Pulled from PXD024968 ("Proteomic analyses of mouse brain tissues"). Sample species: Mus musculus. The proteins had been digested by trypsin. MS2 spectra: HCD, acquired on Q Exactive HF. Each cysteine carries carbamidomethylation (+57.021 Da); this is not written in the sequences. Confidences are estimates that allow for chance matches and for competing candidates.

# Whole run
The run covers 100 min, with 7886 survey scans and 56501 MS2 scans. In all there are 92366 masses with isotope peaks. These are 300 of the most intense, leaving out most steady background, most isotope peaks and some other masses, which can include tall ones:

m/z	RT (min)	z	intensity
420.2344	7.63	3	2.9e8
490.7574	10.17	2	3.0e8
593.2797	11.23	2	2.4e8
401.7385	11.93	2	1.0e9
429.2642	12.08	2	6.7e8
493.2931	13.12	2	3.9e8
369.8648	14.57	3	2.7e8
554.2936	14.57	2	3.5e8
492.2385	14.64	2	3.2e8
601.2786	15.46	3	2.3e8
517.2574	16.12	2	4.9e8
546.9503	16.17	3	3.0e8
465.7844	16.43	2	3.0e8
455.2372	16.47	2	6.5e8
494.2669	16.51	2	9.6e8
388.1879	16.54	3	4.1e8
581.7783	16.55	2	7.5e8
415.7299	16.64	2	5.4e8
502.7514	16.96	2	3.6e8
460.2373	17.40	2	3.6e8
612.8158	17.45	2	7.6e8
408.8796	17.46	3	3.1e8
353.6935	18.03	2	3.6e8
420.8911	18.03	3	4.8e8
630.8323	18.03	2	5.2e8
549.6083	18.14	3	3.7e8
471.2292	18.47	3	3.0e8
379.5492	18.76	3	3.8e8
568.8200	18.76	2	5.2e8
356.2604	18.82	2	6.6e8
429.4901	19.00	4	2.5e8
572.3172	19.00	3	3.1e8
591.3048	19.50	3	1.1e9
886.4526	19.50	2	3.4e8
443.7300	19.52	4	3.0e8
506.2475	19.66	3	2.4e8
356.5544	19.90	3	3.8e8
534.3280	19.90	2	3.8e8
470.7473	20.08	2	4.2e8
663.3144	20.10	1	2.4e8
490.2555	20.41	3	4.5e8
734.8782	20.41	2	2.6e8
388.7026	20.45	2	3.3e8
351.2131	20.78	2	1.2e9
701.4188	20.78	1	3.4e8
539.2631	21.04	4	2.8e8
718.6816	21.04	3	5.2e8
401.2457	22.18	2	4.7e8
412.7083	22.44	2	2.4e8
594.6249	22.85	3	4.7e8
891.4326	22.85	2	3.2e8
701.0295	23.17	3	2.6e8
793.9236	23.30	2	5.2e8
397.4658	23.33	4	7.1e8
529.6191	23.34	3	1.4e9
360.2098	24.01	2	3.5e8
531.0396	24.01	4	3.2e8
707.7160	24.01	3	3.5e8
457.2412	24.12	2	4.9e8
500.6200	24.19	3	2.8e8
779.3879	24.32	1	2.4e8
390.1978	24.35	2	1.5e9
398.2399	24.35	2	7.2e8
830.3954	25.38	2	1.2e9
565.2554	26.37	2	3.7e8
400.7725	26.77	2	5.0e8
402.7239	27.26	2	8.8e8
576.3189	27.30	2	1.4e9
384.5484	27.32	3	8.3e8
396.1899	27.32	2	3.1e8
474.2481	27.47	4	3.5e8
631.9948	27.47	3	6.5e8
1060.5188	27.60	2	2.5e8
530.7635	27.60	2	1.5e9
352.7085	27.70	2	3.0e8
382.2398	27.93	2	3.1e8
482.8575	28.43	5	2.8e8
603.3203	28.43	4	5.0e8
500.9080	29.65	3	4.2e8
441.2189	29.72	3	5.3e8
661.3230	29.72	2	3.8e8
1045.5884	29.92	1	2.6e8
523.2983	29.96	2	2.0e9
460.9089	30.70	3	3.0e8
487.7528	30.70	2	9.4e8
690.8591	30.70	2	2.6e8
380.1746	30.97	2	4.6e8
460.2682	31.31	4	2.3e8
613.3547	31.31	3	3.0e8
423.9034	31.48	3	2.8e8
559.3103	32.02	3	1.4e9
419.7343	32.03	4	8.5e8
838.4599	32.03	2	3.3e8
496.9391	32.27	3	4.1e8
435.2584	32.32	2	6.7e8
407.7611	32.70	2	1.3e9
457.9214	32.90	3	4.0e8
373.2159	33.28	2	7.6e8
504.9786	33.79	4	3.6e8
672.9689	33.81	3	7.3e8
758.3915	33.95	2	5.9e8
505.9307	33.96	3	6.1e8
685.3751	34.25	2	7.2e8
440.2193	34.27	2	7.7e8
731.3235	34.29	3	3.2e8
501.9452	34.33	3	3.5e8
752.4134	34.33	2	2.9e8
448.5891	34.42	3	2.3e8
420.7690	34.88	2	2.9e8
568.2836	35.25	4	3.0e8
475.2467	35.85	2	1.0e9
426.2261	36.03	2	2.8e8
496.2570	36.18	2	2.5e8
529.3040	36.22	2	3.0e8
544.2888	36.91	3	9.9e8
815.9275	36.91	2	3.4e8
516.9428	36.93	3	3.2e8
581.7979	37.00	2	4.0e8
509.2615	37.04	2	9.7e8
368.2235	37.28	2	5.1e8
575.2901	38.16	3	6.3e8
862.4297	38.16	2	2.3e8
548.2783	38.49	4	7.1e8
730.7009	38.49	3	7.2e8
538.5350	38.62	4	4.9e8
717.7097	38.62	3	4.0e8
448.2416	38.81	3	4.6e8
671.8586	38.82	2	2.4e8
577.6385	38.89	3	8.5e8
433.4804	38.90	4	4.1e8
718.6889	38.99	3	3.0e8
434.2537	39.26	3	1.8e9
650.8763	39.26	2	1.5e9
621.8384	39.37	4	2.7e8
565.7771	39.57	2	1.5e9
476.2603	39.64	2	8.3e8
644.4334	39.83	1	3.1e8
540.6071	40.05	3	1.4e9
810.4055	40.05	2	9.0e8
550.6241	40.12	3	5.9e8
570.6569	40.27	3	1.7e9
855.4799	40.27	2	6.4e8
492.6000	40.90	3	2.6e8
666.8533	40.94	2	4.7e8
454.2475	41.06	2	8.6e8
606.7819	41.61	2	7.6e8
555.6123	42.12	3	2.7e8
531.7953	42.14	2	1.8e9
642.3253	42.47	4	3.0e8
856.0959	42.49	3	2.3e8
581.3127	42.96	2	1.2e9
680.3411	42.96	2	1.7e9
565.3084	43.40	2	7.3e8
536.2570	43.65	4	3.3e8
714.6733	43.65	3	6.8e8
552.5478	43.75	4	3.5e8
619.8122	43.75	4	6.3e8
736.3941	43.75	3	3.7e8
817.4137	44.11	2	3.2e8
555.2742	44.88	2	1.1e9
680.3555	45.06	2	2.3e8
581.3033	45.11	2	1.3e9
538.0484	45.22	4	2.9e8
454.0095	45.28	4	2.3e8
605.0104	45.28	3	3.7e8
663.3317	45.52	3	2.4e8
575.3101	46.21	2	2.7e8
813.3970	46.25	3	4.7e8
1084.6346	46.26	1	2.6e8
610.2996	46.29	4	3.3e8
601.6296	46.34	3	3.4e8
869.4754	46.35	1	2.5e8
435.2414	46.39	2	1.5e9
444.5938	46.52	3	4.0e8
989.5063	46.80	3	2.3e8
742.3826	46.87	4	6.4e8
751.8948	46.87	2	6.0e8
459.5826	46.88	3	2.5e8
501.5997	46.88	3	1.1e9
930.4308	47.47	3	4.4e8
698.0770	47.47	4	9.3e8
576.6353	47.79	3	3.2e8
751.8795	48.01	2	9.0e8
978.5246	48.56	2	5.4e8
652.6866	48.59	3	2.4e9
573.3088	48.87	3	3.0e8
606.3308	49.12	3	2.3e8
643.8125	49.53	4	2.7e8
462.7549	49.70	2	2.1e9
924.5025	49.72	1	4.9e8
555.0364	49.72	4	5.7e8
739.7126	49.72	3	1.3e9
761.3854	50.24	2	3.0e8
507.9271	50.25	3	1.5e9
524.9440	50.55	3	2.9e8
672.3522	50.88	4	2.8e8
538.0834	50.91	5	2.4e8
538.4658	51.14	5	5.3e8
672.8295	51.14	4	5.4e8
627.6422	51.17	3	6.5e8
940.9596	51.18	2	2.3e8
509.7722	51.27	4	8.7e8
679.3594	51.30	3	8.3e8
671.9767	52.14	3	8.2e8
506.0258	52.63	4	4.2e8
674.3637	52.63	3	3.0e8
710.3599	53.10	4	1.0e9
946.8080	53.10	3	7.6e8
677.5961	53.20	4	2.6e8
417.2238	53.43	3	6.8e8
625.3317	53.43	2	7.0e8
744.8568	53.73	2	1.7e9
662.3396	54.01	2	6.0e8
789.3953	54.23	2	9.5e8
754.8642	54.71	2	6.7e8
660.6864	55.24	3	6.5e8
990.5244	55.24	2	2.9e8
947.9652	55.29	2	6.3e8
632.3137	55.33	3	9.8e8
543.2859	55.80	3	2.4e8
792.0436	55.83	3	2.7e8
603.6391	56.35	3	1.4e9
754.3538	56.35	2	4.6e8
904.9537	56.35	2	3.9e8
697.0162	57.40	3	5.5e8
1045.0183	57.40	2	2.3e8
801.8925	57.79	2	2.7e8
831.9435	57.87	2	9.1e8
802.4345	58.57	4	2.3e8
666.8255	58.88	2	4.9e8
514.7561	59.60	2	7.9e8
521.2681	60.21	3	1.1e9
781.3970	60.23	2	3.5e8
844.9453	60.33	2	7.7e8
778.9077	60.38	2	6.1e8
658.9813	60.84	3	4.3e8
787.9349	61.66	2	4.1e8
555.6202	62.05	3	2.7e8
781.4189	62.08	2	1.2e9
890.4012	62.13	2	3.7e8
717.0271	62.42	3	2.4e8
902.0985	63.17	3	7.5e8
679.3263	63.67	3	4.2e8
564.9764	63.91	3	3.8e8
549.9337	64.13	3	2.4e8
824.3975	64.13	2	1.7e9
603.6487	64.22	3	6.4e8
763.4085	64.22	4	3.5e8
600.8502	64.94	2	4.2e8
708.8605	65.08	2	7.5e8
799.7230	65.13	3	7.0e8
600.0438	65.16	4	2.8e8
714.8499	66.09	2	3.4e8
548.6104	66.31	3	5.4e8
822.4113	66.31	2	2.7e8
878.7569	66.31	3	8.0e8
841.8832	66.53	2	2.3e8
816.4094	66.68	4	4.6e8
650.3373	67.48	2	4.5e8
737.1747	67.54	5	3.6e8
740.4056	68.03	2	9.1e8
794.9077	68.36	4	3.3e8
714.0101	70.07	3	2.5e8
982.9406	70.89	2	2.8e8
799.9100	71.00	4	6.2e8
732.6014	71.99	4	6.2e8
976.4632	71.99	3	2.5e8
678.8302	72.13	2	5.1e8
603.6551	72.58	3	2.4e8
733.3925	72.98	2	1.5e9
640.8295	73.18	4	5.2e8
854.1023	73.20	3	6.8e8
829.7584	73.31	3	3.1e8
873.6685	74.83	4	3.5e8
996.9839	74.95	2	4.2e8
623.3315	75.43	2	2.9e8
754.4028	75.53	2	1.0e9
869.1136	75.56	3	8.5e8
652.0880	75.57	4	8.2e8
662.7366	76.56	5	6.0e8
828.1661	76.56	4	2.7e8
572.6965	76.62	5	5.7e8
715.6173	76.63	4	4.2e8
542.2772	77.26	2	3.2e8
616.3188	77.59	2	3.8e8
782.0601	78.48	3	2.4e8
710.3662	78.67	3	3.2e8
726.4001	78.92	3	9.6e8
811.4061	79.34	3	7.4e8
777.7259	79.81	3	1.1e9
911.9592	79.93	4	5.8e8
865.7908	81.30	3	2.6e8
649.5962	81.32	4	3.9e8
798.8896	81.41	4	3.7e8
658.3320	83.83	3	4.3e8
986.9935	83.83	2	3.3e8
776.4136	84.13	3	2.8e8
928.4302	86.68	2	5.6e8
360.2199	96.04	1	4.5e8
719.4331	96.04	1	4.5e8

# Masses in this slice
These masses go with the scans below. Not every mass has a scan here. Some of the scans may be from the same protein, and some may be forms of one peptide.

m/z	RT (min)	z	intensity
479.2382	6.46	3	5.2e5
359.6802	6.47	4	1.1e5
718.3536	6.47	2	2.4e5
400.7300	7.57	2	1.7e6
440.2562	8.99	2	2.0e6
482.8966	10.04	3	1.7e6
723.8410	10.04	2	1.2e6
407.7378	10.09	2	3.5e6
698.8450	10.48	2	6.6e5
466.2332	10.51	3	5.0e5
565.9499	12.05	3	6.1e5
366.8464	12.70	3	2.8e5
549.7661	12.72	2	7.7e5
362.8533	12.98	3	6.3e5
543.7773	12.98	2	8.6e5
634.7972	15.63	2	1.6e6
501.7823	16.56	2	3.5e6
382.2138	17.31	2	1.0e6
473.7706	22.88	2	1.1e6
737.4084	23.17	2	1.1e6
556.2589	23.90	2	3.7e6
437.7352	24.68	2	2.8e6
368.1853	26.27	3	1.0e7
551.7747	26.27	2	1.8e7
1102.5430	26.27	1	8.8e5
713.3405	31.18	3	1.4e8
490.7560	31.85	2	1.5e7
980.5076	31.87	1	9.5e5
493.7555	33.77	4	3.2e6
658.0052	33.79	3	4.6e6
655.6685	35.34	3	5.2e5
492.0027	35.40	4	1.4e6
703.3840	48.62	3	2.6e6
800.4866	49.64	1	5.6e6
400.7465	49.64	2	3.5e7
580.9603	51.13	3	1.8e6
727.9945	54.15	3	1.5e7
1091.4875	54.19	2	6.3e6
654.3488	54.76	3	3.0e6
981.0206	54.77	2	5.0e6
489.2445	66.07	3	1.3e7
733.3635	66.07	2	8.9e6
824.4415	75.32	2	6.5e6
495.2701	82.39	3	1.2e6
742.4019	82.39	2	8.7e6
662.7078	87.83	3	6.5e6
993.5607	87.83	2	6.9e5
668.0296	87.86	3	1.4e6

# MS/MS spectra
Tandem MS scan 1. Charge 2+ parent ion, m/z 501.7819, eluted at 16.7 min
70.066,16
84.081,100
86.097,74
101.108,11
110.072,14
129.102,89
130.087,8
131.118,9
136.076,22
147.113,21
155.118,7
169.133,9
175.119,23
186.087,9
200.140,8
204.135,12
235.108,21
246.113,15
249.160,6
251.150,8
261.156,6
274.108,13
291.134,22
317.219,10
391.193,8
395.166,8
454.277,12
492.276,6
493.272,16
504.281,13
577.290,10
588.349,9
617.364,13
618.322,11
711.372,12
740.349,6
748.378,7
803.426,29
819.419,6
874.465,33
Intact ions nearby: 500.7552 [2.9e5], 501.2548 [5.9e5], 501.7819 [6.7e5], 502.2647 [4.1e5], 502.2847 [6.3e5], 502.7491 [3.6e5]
Candidate sequences:
  KAGEILSER | 99%
Annotation: imm K-NH3 = 84.08, imm L/I = 86.10, y8 = 874.47, y7 = 803.43, y1 = 175.12, prec-NH3^2 = 493.27, y5 = 617.36, y4 = 504.28, a1 = 101.11, y3 = 391.19, b2 = 200.14

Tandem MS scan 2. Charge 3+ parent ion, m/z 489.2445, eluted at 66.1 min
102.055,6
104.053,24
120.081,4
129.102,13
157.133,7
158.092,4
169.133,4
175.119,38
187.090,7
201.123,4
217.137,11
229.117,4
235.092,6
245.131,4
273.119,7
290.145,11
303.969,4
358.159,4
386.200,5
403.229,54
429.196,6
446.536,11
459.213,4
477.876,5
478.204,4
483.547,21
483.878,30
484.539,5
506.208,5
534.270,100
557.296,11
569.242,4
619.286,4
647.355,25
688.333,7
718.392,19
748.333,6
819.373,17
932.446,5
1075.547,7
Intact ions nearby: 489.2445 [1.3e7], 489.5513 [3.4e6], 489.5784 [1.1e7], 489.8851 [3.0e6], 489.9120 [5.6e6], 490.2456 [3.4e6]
Candidate sequences:
  MMKDLEALMLDR | 99%
Annotation: y4 = 534.27, y3 = 403.23, y1 = 175.12, y5 = 647.36, imm M = 104.05, y6 = 718.39, b7 = 819.37, internal LM-CO = 217.14, y2 = 290.15, b3-H2O^2 = 187.09, y9 = 1075.55, y2-NH3 = 273.12, b6 = 748.33, a2 = 235.09, imm E = 102.06, internal DLEA = 429.20, y3-NH3 = 386.20, b4 = 506.21, b8 = 932.45, internal DLE = 358.16, y1-NH3 = 158.09, internal DL = 229.12, internal DL-CO = 201.12, b5 = 619.29, internal LM = 245.13

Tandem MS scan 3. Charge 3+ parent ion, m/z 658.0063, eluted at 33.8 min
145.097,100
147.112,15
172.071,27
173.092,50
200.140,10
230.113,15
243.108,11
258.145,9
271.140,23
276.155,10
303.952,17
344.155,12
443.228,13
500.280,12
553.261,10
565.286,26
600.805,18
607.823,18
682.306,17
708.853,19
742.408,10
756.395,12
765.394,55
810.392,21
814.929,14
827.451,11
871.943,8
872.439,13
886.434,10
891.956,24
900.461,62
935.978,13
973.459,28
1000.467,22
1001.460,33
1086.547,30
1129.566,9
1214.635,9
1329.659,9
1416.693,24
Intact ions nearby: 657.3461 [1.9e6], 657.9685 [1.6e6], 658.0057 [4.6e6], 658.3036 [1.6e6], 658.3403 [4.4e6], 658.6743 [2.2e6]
Candidate sequences:
  TAGNVLSDKLYKENYEK | 99%
Annotation: a2 = 145.10, y15^2 = 900.46, y12^2 = 765.39, b2 = 173.09, y8 = 1086.55, y7 = 973.46, internal GN = 172.07, y15-NH3^2 = 891.96, y11 = 1416.69, internal GNV = 271.14, y6 = 810.39, y11^2 = 708.85, y9^2 = 607.82, y5 = 682.31, y1 = 147.11, b3 = 230.11, y13^2 = 814.93, b5 = 443.23, y14^2+i = 872.44, y16^2 = 935.98, y12-H2O^2 = 756.40, b10^2 = 500.28, b4 = 344.16, internal AGN = 243.11, y2 = 276.16, y4 = 553.26, y2-H2O = 258.15, y10 = 1329.66, y9 = 1214.64, y14^2 = 871.94

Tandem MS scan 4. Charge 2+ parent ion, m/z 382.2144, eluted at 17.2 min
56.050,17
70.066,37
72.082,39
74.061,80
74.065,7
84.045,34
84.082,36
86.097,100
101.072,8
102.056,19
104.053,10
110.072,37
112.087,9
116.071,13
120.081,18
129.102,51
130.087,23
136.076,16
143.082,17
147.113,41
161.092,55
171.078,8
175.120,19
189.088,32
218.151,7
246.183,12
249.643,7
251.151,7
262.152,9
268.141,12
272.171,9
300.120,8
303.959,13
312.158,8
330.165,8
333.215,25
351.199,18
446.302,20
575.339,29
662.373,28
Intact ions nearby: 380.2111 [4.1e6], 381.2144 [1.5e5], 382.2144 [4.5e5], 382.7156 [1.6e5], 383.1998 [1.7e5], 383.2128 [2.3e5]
Candidate sequences:
  TSELSVK | 99%
Annotation: imm L/I = 86.10, a1 = 74.06, a2 = 161.09, y1-H2O = 129.10, y1 = 147.11, imm V = 72.08, imm K-NH3 = 84.08, imm E-H2O = 84.05, b2 = 189.09, y5 = 575.34, y6 = 662.37, y3 = 333.22, y1-NH3 = 130.09, y4 = 446.30, imm E = 102.06, y2 = 246.18, b2-H2O = 171.08, b3-H2O = 300.12, internal SEL = 330.17, internal SEL-H2O = 312.16

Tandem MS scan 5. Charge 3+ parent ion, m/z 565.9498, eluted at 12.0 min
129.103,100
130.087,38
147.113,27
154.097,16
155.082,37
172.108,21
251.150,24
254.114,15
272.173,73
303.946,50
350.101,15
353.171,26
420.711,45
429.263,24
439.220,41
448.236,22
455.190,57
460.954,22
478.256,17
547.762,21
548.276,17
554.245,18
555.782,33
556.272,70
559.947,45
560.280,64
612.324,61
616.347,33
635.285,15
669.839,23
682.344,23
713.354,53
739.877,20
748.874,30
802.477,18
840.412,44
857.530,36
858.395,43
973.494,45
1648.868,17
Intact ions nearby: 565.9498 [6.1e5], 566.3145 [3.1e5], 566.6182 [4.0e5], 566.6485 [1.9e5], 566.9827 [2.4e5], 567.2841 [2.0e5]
Candidate sequences:
  QAASDIHYKKDYEK | 99%
Annotation: y1-H2O = 129.10, prec-NH3^3 = 560.28, y9^2 = 612.32, b5-H2O = 455.19, y11^2 = 713.35, prec-H2O^3 = 559.95, y7 = 973.49, y3 = 439.22, y1-NH3 = 130.09, y8^2 = 555.78, y12^2 = 748.87, y1 = 147.11, b7-H2O^2 = 353.17, internal IH = 251.15, y10^2 = 669.84, y5 = 682.34, a2 = 172.11, y4 = 554.25, b3-NH3 = 254.11

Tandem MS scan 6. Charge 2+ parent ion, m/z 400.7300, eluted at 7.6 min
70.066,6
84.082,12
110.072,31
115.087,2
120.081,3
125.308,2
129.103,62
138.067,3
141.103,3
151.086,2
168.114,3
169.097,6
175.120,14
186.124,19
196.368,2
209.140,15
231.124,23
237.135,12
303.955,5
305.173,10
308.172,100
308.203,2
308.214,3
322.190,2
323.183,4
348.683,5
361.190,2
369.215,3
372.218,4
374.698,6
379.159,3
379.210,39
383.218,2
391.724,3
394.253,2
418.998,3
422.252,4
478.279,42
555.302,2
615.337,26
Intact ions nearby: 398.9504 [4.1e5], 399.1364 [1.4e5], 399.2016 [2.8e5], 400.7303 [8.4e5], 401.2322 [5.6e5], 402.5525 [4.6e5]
Candidate sequences:
  GKHVGFR | 99%
Annotation: y5^2 = 308.17, y4 = 478.28, y3 = 379.21, imm H = 110.07, y5 = 615.34, b2 = 186.12, internal HV-CO = 209.14, y1 = 175.12, internal HV = 237.14, imm K-NH3 = 84.08, b3-H2O = 305.17, b2-NH3 = 169.10, b4 = 422.25, y6^2 = 372.22, b3 = 323.18, imm F = 120.08, prec-H2O^2 = 391.72, b2-H2O = 168.11, y2 = 322.19

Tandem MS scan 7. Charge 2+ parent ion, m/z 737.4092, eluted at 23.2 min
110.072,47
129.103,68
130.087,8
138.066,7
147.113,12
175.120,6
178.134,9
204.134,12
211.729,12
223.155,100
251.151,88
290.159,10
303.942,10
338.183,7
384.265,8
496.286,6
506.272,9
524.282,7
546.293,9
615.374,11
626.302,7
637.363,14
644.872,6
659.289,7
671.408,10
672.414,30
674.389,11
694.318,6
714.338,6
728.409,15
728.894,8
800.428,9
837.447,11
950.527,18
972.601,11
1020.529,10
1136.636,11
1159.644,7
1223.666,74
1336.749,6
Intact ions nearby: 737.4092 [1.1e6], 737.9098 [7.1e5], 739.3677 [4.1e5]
Candidate sequences:
  HISSVLYKENVGK | 99%
Annotation: a2 = 223.16, b2 = 251.15, y11 = 1223.67, y1-H2O = 129.10, imm H = 110.07, y8 = 950.53, prec-H2O^2 = 728.41, b6 = 637.36, y2 = 204.13, y1 = 147.11, y7 = 837.45, y10 = 1136.64, y6 = 674.39, b7 = 800.43, b5-H2O = 506.27, y5 = 546.29, y1-NH3 = 130.09, prec-NH3^2 = 728.89, b5 = 524.28, b3 = 338.18, a5 = 496.29, y12 = 1336.75

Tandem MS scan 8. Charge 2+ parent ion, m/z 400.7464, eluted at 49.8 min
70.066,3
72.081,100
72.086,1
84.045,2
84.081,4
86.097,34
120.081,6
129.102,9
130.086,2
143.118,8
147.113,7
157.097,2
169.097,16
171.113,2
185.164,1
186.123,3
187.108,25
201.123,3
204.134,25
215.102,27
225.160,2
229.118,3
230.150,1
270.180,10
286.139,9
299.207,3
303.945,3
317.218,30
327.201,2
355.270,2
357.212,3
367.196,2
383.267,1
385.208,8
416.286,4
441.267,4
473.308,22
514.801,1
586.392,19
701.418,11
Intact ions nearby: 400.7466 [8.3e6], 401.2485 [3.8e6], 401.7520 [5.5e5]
Candidate sequences:
  VDLGVLGK | 99%
Annotation: imm V = 72.08, imm L/I = 86.10, y3 = 317.22, b2 = 215.10, a2 = 187.11, y2 = 204.13, y5 = 473.31, y6 = 586.39, y7 = 701.42, internal LGV = 270.18, internal DLG = 286.14, y1-H2O = 129.10, internal LG-CO = 143.12, b4 = 385.21, y1 = 147.11, y4 = 416.29, imm K-NH3 = 84.08, a4 = 357.21, y2-H2O = 186.12, internal DL-CO = 201.12, internal DL = 229.12, y3-H2O = 299.21, internal GVLG = 327.20, b4-H2O = 367.20, internal LG = 171.11, y1-NH3 = 130.09, internal GV = 157.10, internal LGVL = 383.27

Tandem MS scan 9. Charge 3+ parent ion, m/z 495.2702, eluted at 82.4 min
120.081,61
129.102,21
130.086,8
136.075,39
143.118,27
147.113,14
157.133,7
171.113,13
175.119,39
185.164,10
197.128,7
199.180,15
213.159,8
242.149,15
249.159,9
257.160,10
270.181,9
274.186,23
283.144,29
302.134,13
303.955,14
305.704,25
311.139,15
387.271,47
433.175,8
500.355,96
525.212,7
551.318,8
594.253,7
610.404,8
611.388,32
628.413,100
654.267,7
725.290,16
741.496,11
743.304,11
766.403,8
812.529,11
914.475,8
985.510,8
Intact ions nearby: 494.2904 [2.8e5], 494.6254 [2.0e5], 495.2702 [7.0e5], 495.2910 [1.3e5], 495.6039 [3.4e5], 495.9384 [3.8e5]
Candidate sequences:
  FYMTEAIQLIVR | 99%
Annotation: y5 = 628.41, y4 = 500.36, imm F = 120.08, y3 = 387.27, y1 = 175.12, imm Y = 136.08, y5-NH3 = 611.39, a2 = 283.14, y2 = 274.19, b6-H2O = 725.29, b2 = 311.14, internal IQ = 242.15, internal TEA = 302.13, y6 = 741.50, b6 = 743.30, y7 = 812.53, y2-NH3 = 257.16, internal IV-CO = 185.16, internal IV = 213.16, internal MTEA = 433.18, b4-H2O = 525.21

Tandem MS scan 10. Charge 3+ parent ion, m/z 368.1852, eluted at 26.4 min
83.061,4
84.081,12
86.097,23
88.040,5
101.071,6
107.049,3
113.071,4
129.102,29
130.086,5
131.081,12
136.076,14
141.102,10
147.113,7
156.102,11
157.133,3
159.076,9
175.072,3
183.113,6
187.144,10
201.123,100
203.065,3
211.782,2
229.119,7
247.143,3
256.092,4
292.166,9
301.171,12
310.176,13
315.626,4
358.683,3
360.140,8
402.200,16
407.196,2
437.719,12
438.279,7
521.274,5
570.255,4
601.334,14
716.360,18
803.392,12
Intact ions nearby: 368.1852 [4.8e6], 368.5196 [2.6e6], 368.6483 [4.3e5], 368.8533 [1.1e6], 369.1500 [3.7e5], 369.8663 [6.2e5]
Candidate sequences:
  DIASDYKYK | 99%
Annotation: a2 = 201.12, y1-H2O = 129.10, imm L/I = 86.10, y5 = 716.36, y6^2 = 402.20, imm Y = 136.08, y4 = 601.33, y2 = 310.18, y6 = 803.39, y4^2 = 301.17, internal AS-CO = 131.08, y7^2 = 437.72, imm K-NH3 = 84.08, internal AS = 159.08, y2-H2O = 292.17, y1 = 147.11, b2 = 229.12, a1 = 88.04, y1-NH3 = 130.09, internal DYKY = 570.26, y5^2 = 358.68, internal SD-CO = 175.07, internal SD = 203.07

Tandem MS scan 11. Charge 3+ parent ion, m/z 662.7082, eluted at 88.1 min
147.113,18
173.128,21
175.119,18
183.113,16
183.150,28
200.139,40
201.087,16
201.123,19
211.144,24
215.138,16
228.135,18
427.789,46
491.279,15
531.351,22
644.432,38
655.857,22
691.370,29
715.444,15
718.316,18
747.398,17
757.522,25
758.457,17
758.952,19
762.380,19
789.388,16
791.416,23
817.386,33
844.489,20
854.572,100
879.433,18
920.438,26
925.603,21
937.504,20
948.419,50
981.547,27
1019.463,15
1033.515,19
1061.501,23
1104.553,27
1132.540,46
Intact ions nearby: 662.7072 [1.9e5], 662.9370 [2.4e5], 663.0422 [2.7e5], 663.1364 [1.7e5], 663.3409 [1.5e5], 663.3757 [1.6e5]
Candidate sequences:
  INQDPQVMLAPLISIALK with a sodium ion in place of a proton (+21.982 Da); the site is not settled | 90%
Annotation: y8 = 854.57, b8 = 948.42, y8^2 = 427.79, b10 = 1132.54, a2 = 200.14, y6 = 644.43, b7 = 817.39, internal PL-CO = 183.15, a10 = 1104.55, y7 = 757.52, internal PL = 211.14, b9 = 1061.50, y5 = 531.35, internal IS-CO = 173.13, y9 = 925.60, internal IS = 201.12, a9 = 1033.52, b2 = 228.14, b6 = 718.32, y1 = 147.11, a7 = 789.39, internal IS-H2O = 183.11

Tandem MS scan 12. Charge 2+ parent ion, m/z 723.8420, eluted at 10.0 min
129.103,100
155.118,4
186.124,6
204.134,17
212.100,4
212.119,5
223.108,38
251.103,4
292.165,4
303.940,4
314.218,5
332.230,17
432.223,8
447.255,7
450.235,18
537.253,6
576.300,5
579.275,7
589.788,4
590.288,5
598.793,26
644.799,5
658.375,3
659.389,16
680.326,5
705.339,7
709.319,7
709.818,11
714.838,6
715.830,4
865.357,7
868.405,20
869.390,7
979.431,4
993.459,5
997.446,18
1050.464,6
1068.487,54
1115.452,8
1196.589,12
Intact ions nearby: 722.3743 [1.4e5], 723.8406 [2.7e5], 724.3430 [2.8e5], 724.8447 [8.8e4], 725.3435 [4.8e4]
Candidate sequences:
  SYKAEYEEDKGK | 99%
Annotation: y1-H2O = 129.10, y9 = 1068.49, a2 = 223.11, y10^2 = 598.79, y7 = 868.41, b4 = 450.24, y8 = 997.45, y3 = 332.23, y2 = 204.13, y10 = 1196.59, b4-H2O = 432.22, b9 = 1115.45, y6 = 705.34, b5 = 579.28, y4 = 447.26, prec-H2O^2 = 714.84, y2-H2O = 186.12, y11^2 = 680.33, y10-H2O^2+i = 590.29, y5 = 576.30, y3-H2O = 314.22, y8-H2O = 979.43, b2 = 251.10, y10-H2O^2 = 589.79, internal YK = 292.17

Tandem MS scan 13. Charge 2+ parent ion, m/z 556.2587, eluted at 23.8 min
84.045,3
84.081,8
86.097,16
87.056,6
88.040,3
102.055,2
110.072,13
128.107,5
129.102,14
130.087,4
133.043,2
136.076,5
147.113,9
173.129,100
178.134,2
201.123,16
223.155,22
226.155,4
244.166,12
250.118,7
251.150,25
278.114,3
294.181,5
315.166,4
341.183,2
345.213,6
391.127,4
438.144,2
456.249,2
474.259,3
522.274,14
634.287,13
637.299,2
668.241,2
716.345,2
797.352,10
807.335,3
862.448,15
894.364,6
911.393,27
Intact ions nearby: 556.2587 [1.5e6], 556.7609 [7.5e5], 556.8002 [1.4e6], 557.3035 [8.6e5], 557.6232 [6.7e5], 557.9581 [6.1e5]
Candidate sequences:
  SINYCETPK | 99%
Annotation: a2 = 173.13, y7 = 911.39, imm L/I = 86.10, b2 = 201.12, y1-H2O = 129.10, y5 = 634.29, y2 = 244.17, y6 = 797.35, y1 = 147.11, imm K-NH3 = 84.08, internal NY-CO = 250.12, imm N = 87.06, y7-NH3 = 894.36, y3 = 345.21, imm Y = 136.08, b3 = 315.17, y2-H2O = 226.16, internal CET = 391.13, y1-NH3 = 130.09, imm E-H2O = 84.05, internal NY = 278.11, y4 = 474.26, imm E = 102.06, y4-H2O = 456.25, imm C(cam) = 133.04, internal NYC = 438.14

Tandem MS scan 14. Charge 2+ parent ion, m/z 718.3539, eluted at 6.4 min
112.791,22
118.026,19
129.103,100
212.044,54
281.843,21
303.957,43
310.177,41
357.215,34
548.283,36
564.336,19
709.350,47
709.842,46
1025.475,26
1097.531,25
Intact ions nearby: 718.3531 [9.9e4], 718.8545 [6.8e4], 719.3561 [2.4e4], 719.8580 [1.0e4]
Candidate sequences:
  KLDQCKDHTYK | 90%
Annotation: y1-H2O = 129.10, prec-H2O^2 = 709.35, prec-NH3^2 = 709.84, y2 = 310.18, y4 = 548.28, b3 = 357.22, b8 = 1025.48

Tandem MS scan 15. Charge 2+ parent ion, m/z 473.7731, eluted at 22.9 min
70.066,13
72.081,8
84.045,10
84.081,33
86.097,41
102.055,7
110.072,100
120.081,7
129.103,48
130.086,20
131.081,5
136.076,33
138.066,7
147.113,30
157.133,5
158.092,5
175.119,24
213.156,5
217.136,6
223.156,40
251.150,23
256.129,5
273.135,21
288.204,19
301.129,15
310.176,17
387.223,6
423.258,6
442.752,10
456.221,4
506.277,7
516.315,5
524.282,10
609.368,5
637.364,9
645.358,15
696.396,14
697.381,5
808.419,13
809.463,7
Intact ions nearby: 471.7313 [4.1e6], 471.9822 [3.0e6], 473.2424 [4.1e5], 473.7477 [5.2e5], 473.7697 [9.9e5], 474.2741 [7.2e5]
Compared with scan 7, the neutral mass is about 527.27 Da lighter. The peaks in common include scan 7's b2, b5, b6 and y1. Moved by the same mass: that scan's y7 to 310.18 (y2 here), y8 to 423.26 (y3 here), y10 to 609.37 (y5 here), y11 to 696.40 (y6 here), y12 to 809.46 (y7 here).
Candidate sequences:
  HISSVLYK | 99%
Annotation: imm H = 110.07, y1-H2O = 129.10, imm L/I = 86.10, a2 = 223.16, imm K-NH3 = 84.08, imm Y = 136.08, y1 = 147.11, b2 = 251.15, y1-NH3 = 130.09, y2 = 310.18, y6 = 696.40, b5 = 524.28, b6 = 637.36, imm V = 72.08, b5-H2O = 506.28, y7 = 809.46, internal ISSV = 387.22, y3 = 423.26, y5 = 609.37

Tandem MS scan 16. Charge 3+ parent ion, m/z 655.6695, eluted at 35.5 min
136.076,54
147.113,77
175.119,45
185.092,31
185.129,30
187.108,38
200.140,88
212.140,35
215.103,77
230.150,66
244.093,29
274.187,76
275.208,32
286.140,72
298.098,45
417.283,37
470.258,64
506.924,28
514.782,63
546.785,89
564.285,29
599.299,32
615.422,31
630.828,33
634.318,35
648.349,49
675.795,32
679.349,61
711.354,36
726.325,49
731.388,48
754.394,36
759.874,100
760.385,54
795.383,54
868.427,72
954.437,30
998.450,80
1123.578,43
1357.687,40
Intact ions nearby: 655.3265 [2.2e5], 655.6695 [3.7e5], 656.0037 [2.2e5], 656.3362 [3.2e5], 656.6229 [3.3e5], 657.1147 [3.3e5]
Candidate sequences:
  TKYNTPHDMFDVVAAKK | 99%
Annotation: y1 = 147.11, y15^2 = 868.43, b2 = 230.15, y12^2 = 679.35, imm Y = 136.08, y10 = 1123.58, y12 = 1357.69, y4 = 417.28, b2-H2O = 212.14, y11^2 = 630.83, b11^2 = 675.80, y2 = 275.21, y6 = 615.42

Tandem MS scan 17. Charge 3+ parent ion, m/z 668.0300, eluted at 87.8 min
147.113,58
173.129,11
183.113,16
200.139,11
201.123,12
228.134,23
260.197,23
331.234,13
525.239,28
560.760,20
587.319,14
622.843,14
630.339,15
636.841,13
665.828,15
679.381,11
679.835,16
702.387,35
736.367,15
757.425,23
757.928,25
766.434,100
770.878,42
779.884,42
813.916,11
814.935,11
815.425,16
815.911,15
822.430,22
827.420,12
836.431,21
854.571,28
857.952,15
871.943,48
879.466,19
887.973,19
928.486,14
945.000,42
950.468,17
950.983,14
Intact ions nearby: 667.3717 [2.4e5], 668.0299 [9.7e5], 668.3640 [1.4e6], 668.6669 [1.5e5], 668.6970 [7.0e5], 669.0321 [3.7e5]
Candidate sequences:
  INQDPQVMLAPLISIALK with a potassium ion in place of a proton (+37.956 Da) (unlocalised) | 40%
Annotation: y1 = 147.11, y17^2 = 945.00, y8 = 854.57, b2 = 228.13, y2 = 260.20, y16-NH3^2 = 879.47, y16^2 = 887.97, y17^3 = 630.34, y3 = 331.23, a2 = 200.14

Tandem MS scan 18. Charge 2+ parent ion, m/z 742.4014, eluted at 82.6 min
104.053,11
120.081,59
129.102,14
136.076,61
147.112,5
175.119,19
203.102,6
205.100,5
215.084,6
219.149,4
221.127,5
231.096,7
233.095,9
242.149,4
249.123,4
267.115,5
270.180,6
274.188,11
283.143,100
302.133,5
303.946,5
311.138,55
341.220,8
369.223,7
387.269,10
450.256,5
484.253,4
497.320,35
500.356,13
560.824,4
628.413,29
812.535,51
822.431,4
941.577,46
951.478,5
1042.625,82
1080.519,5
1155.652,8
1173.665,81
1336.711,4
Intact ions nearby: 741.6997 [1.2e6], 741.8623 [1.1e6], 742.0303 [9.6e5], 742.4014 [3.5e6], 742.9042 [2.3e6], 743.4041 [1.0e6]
The same neutral mass as scan 9, at another charge and at about the same time. The peaks in common include that scan's b2, y1, y2, y3, y4, y5 and y7.
Candidate sequences:
  FYMTEAIQLIVR | 99%
Annotation: a2 = 283.14, y9 = 1042.63, y10 = 1173.67, imm Y = 136.08, imm F = 120.08, b2 = 311.14, y7 = 812.54, y8 = 941.58, y5 = 628.41, y1 = 175.12, y4 = 500.36, imm M = 104.05, y2 = 274.19, y3 = 387.27, internal MT = 233.10, y10-H2O = 1155.65, internal TE = 231.10, internal TE-CO = 203.10, internal MT-H2O = 215.08, internal MT-CO = 205.10, internal TEA = 302.13, internal IQ = 242.15

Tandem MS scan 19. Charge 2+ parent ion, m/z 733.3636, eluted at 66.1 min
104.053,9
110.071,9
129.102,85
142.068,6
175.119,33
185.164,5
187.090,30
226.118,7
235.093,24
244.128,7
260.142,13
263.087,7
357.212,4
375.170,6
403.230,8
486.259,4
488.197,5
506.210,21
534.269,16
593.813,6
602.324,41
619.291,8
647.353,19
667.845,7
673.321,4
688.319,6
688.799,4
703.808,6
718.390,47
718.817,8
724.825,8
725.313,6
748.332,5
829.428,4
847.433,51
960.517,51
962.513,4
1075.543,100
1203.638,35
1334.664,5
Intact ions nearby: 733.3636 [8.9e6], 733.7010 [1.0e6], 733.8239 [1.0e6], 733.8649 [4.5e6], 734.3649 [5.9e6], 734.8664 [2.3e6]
Same neutral mass as scan 2, at another charge and at about the same time. Recurring here: that scan's b5, b6, y1, y3, y4, y5, y6 and y9.
Candidate sequences:
  MMKDLEALMLDR | 99%
Annotation: y9 = 1075.54, y7 = 847.43, y8 = 960.52, y6 = 718.39, y10^2 = 602.32, y10 = 1203.64, y1 = 175.12, a2 = 235.09, b4 = 506.21, y5 = 647.35, y4 = 534.27, internal MK = 260.14, imm M = 104.05, b5 = 619.29, y3 = 403.23, y11^2 = 667.85, internal KD = 244.13, b2 = 263.09, y10-NH3^2 = 593.81, internal MKD = 375.17, b4-H2O = 488.20, b6 = 748.33, y7-H2O = 829.43, internal KDLE = 486.26, internal KDL = 357.21

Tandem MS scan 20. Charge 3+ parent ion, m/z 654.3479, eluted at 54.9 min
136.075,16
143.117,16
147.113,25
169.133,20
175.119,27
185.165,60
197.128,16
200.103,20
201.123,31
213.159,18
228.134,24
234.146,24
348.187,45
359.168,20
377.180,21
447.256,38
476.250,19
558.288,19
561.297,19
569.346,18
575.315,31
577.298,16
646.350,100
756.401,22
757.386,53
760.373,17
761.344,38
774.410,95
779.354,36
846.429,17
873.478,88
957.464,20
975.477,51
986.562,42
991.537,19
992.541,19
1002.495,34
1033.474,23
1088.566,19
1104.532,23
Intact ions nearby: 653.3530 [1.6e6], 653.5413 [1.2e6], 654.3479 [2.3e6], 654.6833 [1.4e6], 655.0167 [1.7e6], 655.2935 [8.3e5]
Candidate sequences:
  FTQVTDSPVLVQAQVNSK | 99%
Annotation: y6 = 646.35, y7 = 774.41, y8 = 873.48, internal VL-CO = 185.17, y7-NH3 = 757.39, b9 = 975.48, y3 = 348.19, y9 = 986.56, y4 = 447.26, b7-H2O = 761.34, b7 = 779.35, internal VT = 201.12, y5 = 575.32, y1 = 147.11, internal QV = 228.13, y2 = 234.15, y7-H2O = 756.40, b3 = 377.18, internal QA = 200.10, b9-H2O = 957.46, b3-H2O = 359.17, internal PV-CO = 169.13, b10 = 1088.57, b4 = 476.25, y5-NH3 = 558.29, internal VL = 213.16, internal PV = 197.13, b5 = 577.30

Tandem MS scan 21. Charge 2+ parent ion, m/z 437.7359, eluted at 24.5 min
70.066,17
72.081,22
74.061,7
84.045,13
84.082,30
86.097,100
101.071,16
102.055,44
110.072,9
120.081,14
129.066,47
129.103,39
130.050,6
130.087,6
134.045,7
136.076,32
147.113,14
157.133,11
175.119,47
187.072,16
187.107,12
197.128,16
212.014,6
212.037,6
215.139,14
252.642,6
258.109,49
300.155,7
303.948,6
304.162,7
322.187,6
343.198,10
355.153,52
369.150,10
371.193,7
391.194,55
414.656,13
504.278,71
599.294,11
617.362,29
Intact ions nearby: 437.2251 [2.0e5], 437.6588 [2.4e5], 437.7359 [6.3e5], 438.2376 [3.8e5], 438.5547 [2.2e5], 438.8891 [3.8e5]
Against scan 1, the neutral mass is about 128.09 Da lighter. The peaks in common include that scan's y1, y3, y4 and y5.
Candidate sequences:
  AGEILSER | 99%
Annotation: imm L/I = 86.10, y4 = 504.28, y3 = 391.19, b3 = 258.11, b2 = 129.07, y1 = 175.12, imm E = 102.06, y5 = 617.36, internal GE = 187.07, a2 = 101.07, imm E-H2O = 84.05, a4 = 343.20, y2 = 304.16, b4 = 371.19, internal GEI = 300.16, y4^2 = 252.64

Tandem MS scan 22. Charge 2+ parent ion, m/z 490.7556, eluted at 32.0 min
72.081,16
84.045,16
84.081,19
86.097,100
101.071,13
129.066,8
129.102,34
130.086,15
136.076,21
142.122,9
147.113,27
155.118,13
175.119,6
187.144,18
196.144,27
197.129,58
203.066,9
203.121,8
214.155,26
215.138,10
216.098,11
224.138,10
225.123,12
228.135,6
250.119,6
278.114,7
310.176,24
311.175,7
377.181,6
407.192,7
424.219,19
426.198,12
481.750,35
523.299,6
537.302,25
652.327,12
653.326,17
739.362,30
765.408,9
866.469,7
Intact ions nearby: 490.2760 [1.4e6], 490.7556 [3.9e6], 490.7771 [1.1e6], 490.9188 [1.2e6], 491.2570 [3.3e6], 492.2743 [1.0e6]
Candidate sequences:
  QLSDLNYK | 99%
Annotation: imm L/I = 86.10, prec-H2O^2 = 481.75, y1-H2O = 129.10, y6 = 739.36, y1 = 147.11, a2 = 214.16, y4 = 537.30, y2 = 310.18, imm Y = 136.08, y3 = 424.22, imm K-NH3 = 84.08, b6-H2O = 653.33, imm Q-NH3 = 84.05, y1-NH3 = 130.09, a1 = 101.07, y5 = 652.33, b4-H2O = 426.20, b2-NH3 = 225.12, b2-H2O = 224.14, internal SD = 203.07, internal NY = 278.11, b3-H2O = 311.18, y3-NH3 = 407.19, internal NY-CO = 250.12, internal LN = 228.14

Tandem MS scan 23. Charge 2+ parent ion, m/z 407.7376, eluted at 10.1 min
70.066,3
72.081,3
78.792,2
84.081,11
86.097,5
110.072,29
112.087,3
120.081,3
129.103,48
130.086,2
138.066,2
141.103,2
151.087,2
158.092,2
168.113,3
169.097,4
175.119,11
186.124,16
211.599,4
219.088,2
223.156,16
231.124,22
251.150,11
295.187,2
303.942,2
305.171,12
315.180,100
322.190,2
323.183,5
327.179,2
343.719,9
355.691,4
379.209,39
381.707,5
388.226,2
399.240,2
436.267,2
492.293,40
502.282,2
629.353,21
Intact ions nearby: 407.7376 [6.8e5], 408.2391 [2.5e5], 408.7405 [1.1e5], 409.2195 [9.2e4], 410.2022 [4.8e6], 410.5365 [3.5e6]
Candidate sequences:
  GKHIGFR | 99%
Annotation: y5^2 = 315.18, y4 = 492.29, y3 = 379.21, imm H = 110.07, y5 = 629.35, b2 = 186.12, internal HI-CO = 223.16, b3-H2O = 305.17, imm K-NH3 = 84.08, y1 = 175.12, internal HI = 251.15, imm L/I = 86.10, b3 = 323.18, b2-NH3 = 169.10, b2-H2O = 168.11, imm F = 120.08, imm R-NH3 = 112.09, b4 = 436.27, y1-NH3 = 158.09, y2 = 322.19, a3 = 295.19

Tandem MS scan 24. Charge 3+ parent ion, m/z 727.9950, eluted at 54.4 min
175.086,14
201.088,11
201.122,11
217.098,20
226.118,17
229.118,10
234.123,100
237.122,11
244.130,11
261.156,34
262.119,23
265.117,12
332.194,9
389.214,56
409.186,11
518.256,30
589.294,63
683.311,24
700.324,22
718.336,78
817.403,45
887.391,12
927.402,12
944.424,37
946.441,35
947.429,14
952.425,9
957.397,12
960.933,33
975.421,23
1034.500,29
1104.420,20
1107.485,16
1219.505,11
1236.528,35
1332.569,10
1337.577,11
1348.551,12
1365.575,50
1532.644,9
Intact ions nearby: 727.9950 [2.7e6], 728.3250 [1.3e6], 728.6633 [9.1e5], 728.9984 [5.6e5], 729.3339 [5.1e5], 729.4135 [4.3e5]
Candidate sequences:
  NFFTRYDYEEVEAEGANK | 99%
Annotation: a2 = 234.12, y7 = 718.34, y6 = 589.29, y4 = 389.21, b10 = 1365.58, y8 = 817.40, b7 = 944.42, b9 = 1236.53, y9 = 946.44, y2 = 261.16, y16^2 = 960.93, y5 = 518.26, b2 = 262.12, y7-H2O = 700.32, b8 = 1107.49, b10-NH3 = 1348.55, y15^2 = 887.39, b7-NH3 = 927.40, b3 = 409.19, y2-NH3 = 244.13, b9-NH3 = 1219.51, internal EV-CO = 201.12, a10 = 1337.58, internal EA = 201.09, internal EV = 229.12, y3 = 332.19

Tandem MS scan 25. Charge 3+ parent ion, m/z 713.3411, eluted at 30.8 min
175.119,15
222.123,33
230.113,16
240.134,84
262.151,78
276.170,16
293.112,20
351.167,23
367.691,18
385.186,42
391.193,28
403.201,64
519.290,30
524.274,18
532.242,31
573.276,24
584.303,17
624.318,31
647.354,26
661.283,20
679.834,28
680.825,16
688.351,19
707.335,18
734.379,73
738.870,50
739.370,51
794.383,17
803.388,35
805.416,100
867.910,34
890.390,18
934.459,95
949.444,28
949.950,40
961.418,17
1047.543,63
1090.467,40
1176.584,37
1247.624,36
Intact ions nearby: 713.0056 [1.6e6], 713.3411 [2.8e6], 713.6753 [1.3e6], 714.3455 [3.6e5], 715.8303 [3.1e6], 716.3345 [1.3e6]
Candidate sequences:
  RSFETLEAQGTN[-17.0265]SSTEGKGR | 30%
  RSFETLEAQ[-17.0265]GTNSSTEGKGR | 10%
The site of the modification is ambiguous.
Annotation (best match): b8 = 934.46, b6 = 734.38, y8-H2O = 803.39, y6 = 647.35, b6^2 = 367.69, prec-H2O^3 = 707.34, y1 = 175.12

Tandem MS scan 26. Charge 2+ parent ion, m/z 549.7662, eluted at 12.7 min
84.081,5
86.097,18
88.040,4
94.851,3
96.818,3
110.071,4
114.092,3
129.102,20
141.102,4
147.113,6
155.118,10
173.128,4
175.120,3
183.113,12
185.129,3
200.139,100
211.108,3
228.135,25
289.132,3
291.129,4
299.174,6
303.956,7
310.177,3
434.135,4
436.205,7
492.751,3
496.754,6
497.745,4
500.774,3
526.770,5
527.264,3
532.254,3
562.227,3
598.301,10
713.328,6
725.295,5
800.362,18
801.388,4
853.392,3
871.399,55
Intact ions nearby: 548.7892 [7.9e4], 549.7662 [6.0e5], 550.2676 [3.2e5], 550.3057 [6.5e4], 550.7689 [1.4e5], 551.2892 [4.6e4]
Candidate sequences:
  NIASDCKYK | 99%
Annotation: a2 = 200.14, y7 = 871.40, b2 = 228.14, y1-H2O = 129.10, imm L/I = 86.10, y6 = 800.36, y4 = 598.30, y7^2 = 436.21, y1 = 147.11, b3 = 299.17, y5 = 713.33, imm K-NH3 = 84.08, imm D = 88.04, internal ASDC = 434.14, internal CK = 289.13, y8^2 = 492.75, y7-H2O = 853.39, y2 = 310.18, b2-NH3 = 211.11, internal IA = 185.13

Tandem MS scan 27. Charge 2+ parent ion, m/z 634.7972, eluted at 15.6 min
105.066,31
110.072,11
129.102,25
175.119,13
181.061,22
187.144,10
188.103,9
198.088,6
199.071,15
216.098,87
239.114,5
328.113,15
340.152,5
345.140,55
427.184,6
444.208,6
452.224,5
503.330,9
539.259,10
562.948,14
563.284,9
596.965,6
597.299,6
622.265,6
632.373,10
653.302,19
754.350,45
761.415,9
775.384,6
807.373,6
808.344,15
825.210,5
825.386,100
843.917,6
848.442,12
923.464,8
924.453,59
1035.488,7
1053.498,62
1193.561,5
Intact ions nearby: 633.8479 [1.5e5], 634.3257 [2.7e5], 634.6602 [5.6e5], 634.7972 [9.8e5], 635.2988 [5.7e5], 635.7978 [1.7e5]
Candidate sequences:
  SQEVATNSNYR | 99%
Annotation: y7 = 825.39, b2 = 216.10, y9 = 1053.50, y8 = 924.45, b3 = 345.14, y6 = 754.35, y5 = 653.30, b2-NH3 = 199.07, b3-NH3 = 328.11, y1 = 175.12, y4 = 539.26, a2 = 188.10, y9-H2O = 1035.49, b2-H2O = 198.09, y7-H2O = 807.37, b4-NH3 = 427.18, b4 = 444.21, y3 = 452.22
Likely also present: ITHEKVSEESEELRSK (3+, m/z 634.32): y4 = 503.33, y5 = 632.37, y6 = 761.42, y10 = 1193.56

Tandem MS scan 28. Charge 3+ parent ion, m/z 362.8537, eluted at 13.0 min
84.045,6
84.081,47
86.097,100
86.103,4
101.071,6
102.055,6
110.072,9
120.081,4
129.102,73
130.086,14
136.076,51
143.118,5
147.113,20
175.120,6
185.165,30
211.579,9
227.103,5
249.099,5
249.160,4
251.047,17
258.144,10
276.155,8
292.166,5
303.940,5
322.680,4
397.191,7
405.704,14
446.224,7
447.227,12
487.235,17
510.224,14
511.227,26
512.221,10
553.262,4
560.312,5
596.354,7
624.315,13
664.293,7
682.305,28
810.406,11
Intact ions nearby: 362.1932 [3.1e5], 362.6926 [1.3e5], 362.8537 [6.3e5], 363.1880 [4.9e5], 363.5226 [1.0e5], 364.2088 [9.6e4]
Compared with scan 3, this peptide measures about 885.46 Da lighter. Recurring here: scan 3's y1, y2, y4, y5 and y6.
Candidate sequences:
  LYKENYEK | 99%
Annotation: imm L/I = 86.10, y1-H2O = 129.10, imm Y = 136.08, imm K-NH3 = 84.08, y5 = 682.31, y1 = 147.11, y7^2 = 487.24, y6^2 = 405.70, y1-NH3 = 130.09, y6 = 810.41, y2-H2O = 258.14, y2 = 276.16, y5-H2O = 664.29, imm E = 102.06, imm E-H2O = 84.05, internal YK = 292.17, a2 = 249.16, y4 = 553.26

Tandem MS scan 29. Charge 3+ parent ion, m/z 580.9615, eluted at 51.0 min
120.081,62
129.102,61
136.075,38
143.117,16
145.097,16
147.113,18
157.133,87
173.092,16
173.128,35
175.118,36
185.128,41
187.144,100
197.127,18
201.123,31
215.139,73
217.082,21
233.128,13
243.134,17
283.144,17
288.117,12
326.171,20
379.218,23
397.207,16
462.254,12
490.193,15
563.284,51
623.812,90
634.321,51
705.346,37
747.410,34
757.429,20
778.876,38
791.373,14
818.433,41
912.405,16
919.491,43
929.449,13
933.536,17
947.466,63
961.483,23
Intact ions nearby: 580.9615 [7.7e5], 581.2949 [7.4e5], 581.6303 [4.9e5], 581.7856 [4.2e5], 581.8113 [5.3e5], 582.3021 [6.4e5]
Candidate sequences:
  ALFYPYNDSPELRR | 90%
Annotation: y10^2 = 623.81, a2 = 157.13, imm F = 120.08, b2 = 185.13, y12^2 = 778.88, imm Y = 136.08, y11^2 = 705.35, y1 = 175.12, y6^2 = 379.22, y6 = 757.43, internal PYND = 490.19

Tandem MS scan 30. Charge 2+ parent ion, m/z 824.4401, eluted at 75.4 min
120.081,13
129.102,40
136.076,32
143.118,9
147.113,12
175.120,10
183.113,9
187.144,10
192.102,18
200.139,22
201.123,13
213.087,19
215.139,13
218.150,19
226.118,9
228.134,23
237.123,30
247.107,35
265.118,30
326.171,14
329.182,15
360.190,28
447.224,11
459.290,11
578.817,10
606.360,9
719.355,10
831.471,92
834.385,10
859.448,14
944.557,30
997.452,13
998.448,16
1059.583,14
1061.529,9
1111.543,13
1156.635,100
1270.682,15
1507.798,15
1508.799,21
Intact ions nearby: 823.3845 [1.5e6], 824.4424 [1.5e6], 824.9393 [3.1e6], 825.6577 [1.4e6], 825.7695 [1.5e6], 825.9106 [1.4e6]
Candidate sequences:
  YTLNPDLPQFLQAK | 99%
Annotation: y10 = 1156.64, y7 = 831.47, y1-H2O = 129.10, b2-H2O = 247.11, imm Y = 136.08, b2 = 265.12, a2 = 237.12, y8 = 944.56, b3-H2O = 360.19, internal LN = 228.13, y2-H2O = 200.14, internal PD = 213.09, y2 = 218.15, y3-NH3 = 329.18, y11 = 1270.68, y9 = 1059.58, internal PDL = 326.17, y2-NH3 = 201.12, internal TL = 215.14, imm F = 120.08, y1 = 147.11, y4 = 459.29, internal TL-CO = 187.14, y10^2 = 578.82, y5 = 606.36, internal PQ = 226.12

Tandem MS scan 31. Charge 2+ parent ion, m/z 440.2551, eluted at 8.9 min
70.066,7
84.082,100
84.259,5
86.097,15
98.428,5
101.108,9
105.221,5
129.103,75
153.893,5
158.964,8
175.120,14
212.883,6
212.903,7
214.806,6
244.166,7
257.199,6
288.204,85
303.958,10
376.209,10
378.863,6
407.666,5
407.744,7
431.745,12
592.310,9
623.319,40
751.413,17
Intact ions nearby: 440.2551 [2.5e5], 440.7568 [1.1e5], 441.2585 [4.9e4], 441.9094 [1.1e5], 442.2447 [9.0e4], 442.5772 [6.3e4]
Candidate sequences:
  KKGYDLR | 99%
Annotation: imm K-NH3 = 84.08, y2 = 288.20, y5 = 623.32, y6 = 751.41, imm L/I = 86.10, y1 = 175.12, prec-NH3^2 = 431.75, y6^2 = 376.21, b5 = 592.31, a1 = 101.11, b2 = 257.20

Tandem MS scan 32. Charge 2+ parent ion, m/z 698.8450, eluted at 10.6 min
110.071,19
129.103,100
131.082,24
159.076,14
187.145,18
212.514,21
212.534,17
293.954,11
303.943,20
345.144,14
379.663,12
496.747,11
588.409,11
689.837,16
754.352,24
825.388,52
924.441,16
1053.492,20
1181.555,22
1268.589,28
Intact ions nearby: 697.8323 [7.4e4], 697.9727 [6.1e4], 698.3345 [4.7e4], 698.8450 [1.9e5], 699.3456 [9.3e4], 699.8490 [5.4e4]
Compared with scan 27, the neutral mass is about 128.10 Da heavier. Recurring here: scan 27's y6, y7, y8 and y9.
Candidate sequences:
  KSQEVATNSNYR | 99%
Annotation: y7 = 825.39, y11 = 1268.59, y6 = 754.35, y10 = 1181.56, y9 = 1053.49, y8 = 924.44, prec-H2O^2 = 689.84, internal SQE = 345.14

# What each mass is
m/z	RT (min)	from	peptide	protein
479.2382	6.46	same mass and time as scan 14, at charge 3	KLDQCKDHTYK	Neb
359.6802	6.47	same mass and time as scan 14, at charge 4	KLDQCKDHTYK	Neb
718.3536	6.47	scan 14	KLDQCKDHTYK	Neb
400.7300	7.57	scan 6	GKHVGFR	Neb
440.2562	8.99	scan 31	KKGYDLR	Neb
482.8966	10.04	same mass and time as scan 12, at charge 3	SYKAEYEEDKGK	Neb
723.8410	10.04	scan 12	SYKAEYEEDKGK	Neb
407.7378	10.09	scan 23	GKHIGFR	Neb
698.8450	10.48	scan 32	KSQEVATNSNYR	Neb
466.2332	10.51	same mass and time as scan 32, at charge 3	KSQEVATNSNYR	Neb
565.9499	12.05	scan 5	QAASDIHYKKDYEK	Neb
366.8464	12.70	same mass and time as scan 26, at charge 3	NIASDCKYK	Neb
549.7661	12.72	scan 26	NIASDCKYK	Neb
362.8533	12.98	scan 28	LYKENYEK	Neb
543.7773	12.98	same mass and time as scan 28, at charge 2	LYKENYEK	Neb
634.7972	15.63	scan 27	SQEVATNSNYR	Neb
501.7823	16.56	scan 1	KAGEILSER	Neb
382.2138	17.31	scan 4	TSELSVK	Gc
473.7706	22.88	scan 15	HISSVLYK	a variant or close relative of Neb
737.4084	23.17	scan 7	HISSVLYKENVGK	a variant or close relative of Neb
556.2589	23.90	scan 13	SINYCETPK	Neb
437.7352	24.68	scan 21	AGEILSER	Neb
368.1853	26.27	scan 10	DIASDYKYK	Neb
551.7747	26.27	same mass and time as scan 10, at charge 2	DIASDYKYK	Neb
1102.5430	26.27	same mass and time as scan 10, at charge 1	DIASDYKYK	Neb
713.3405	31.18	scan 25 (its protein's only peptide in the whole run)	RSFETLEAQGTN[-17.0265]SSTEGKGR (only a guess)	Ddo, if the peptide is right (rests on one peptide)
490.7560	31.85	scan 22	QLSDLNYK	Neb
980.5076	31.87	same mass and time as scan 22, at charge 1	QLSDLNYK	Neb
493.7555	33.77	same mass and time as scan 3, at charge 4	TAGNVLSDKLYKENYEK	Neb
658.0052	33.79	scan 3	TAGNVLSDKLYKENYEK	Neb
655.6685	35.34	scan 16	TKYNTPHDMFDVVAAKK	Neb
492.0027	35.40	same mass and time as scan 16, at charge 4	TKYNTPHDMFDVVAAKK	Neb
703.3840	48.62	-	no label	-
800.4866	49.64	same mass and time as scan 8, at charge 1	VDLGVLGK	Pgm1
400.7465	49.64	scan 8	VDLGVLGK	Pgm1
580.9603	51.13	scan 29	ALFYPYNDSPELRR	Neb
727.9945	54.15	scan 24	NFFTRYDYEEVEAEGANK	Pgm1
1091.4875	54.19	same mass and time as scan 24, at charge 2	NFFTRYDYEEVEAEGANK	Pgm1
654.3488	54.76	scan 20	FTQVTDSPVLVQAQVNSK	Neb
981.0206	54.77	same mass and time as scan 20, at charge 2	FTQVTDSPVLVQAQVNSK	Neb
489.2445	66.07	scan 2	MMKDLEALMLDR	Pgm1
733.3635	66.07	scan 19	MMKDLEALMLDR	Pgm1
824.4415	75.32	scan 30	YTLNPDLPQFLQAK	Neb
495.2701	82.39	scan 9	FYMTEAIQLIVR	Pgm1
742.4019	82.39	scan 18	FYMTEAIQLIVR	Pgm1
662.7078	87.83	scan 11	INQDPQVMLAPLISIALK and a sodium ion in place of a proton (+21.982 Da), position not fixed by the fragments	Pgm1
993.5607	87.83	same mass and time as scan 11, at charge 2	INQDPQVMLAPLISIALK plus a sodium ion in place of a proton (+21.982 Da), site not determined	Pgm1
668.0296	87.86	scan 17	INQDPQVMLAPLISIALK with a potassium ion in place of a proton (+37.956 Da); the site is not settled (only a guess)	Pgm1, if the peptide is right

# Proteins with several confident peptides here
- Scans 1, 3, 5, 6, 7, 10, 12, 13, 14, 15, 16, 20, 21, 22, 23, 26, 27, 28, 29, 30, 31 and 32: 22 peptides of Nebulin (Neb, A0A571BF58) or of its close relatives.
- Scans 2, 8, 9, 11, 18, 19 and 24: 5 peptides of Phosphoglucomutase-1 (Pgm1, Q9D0F9). These scans cover residues 65-76, 165-172, 423-452 and 528-545 of its 562 residues. Scan 17 may belong here too.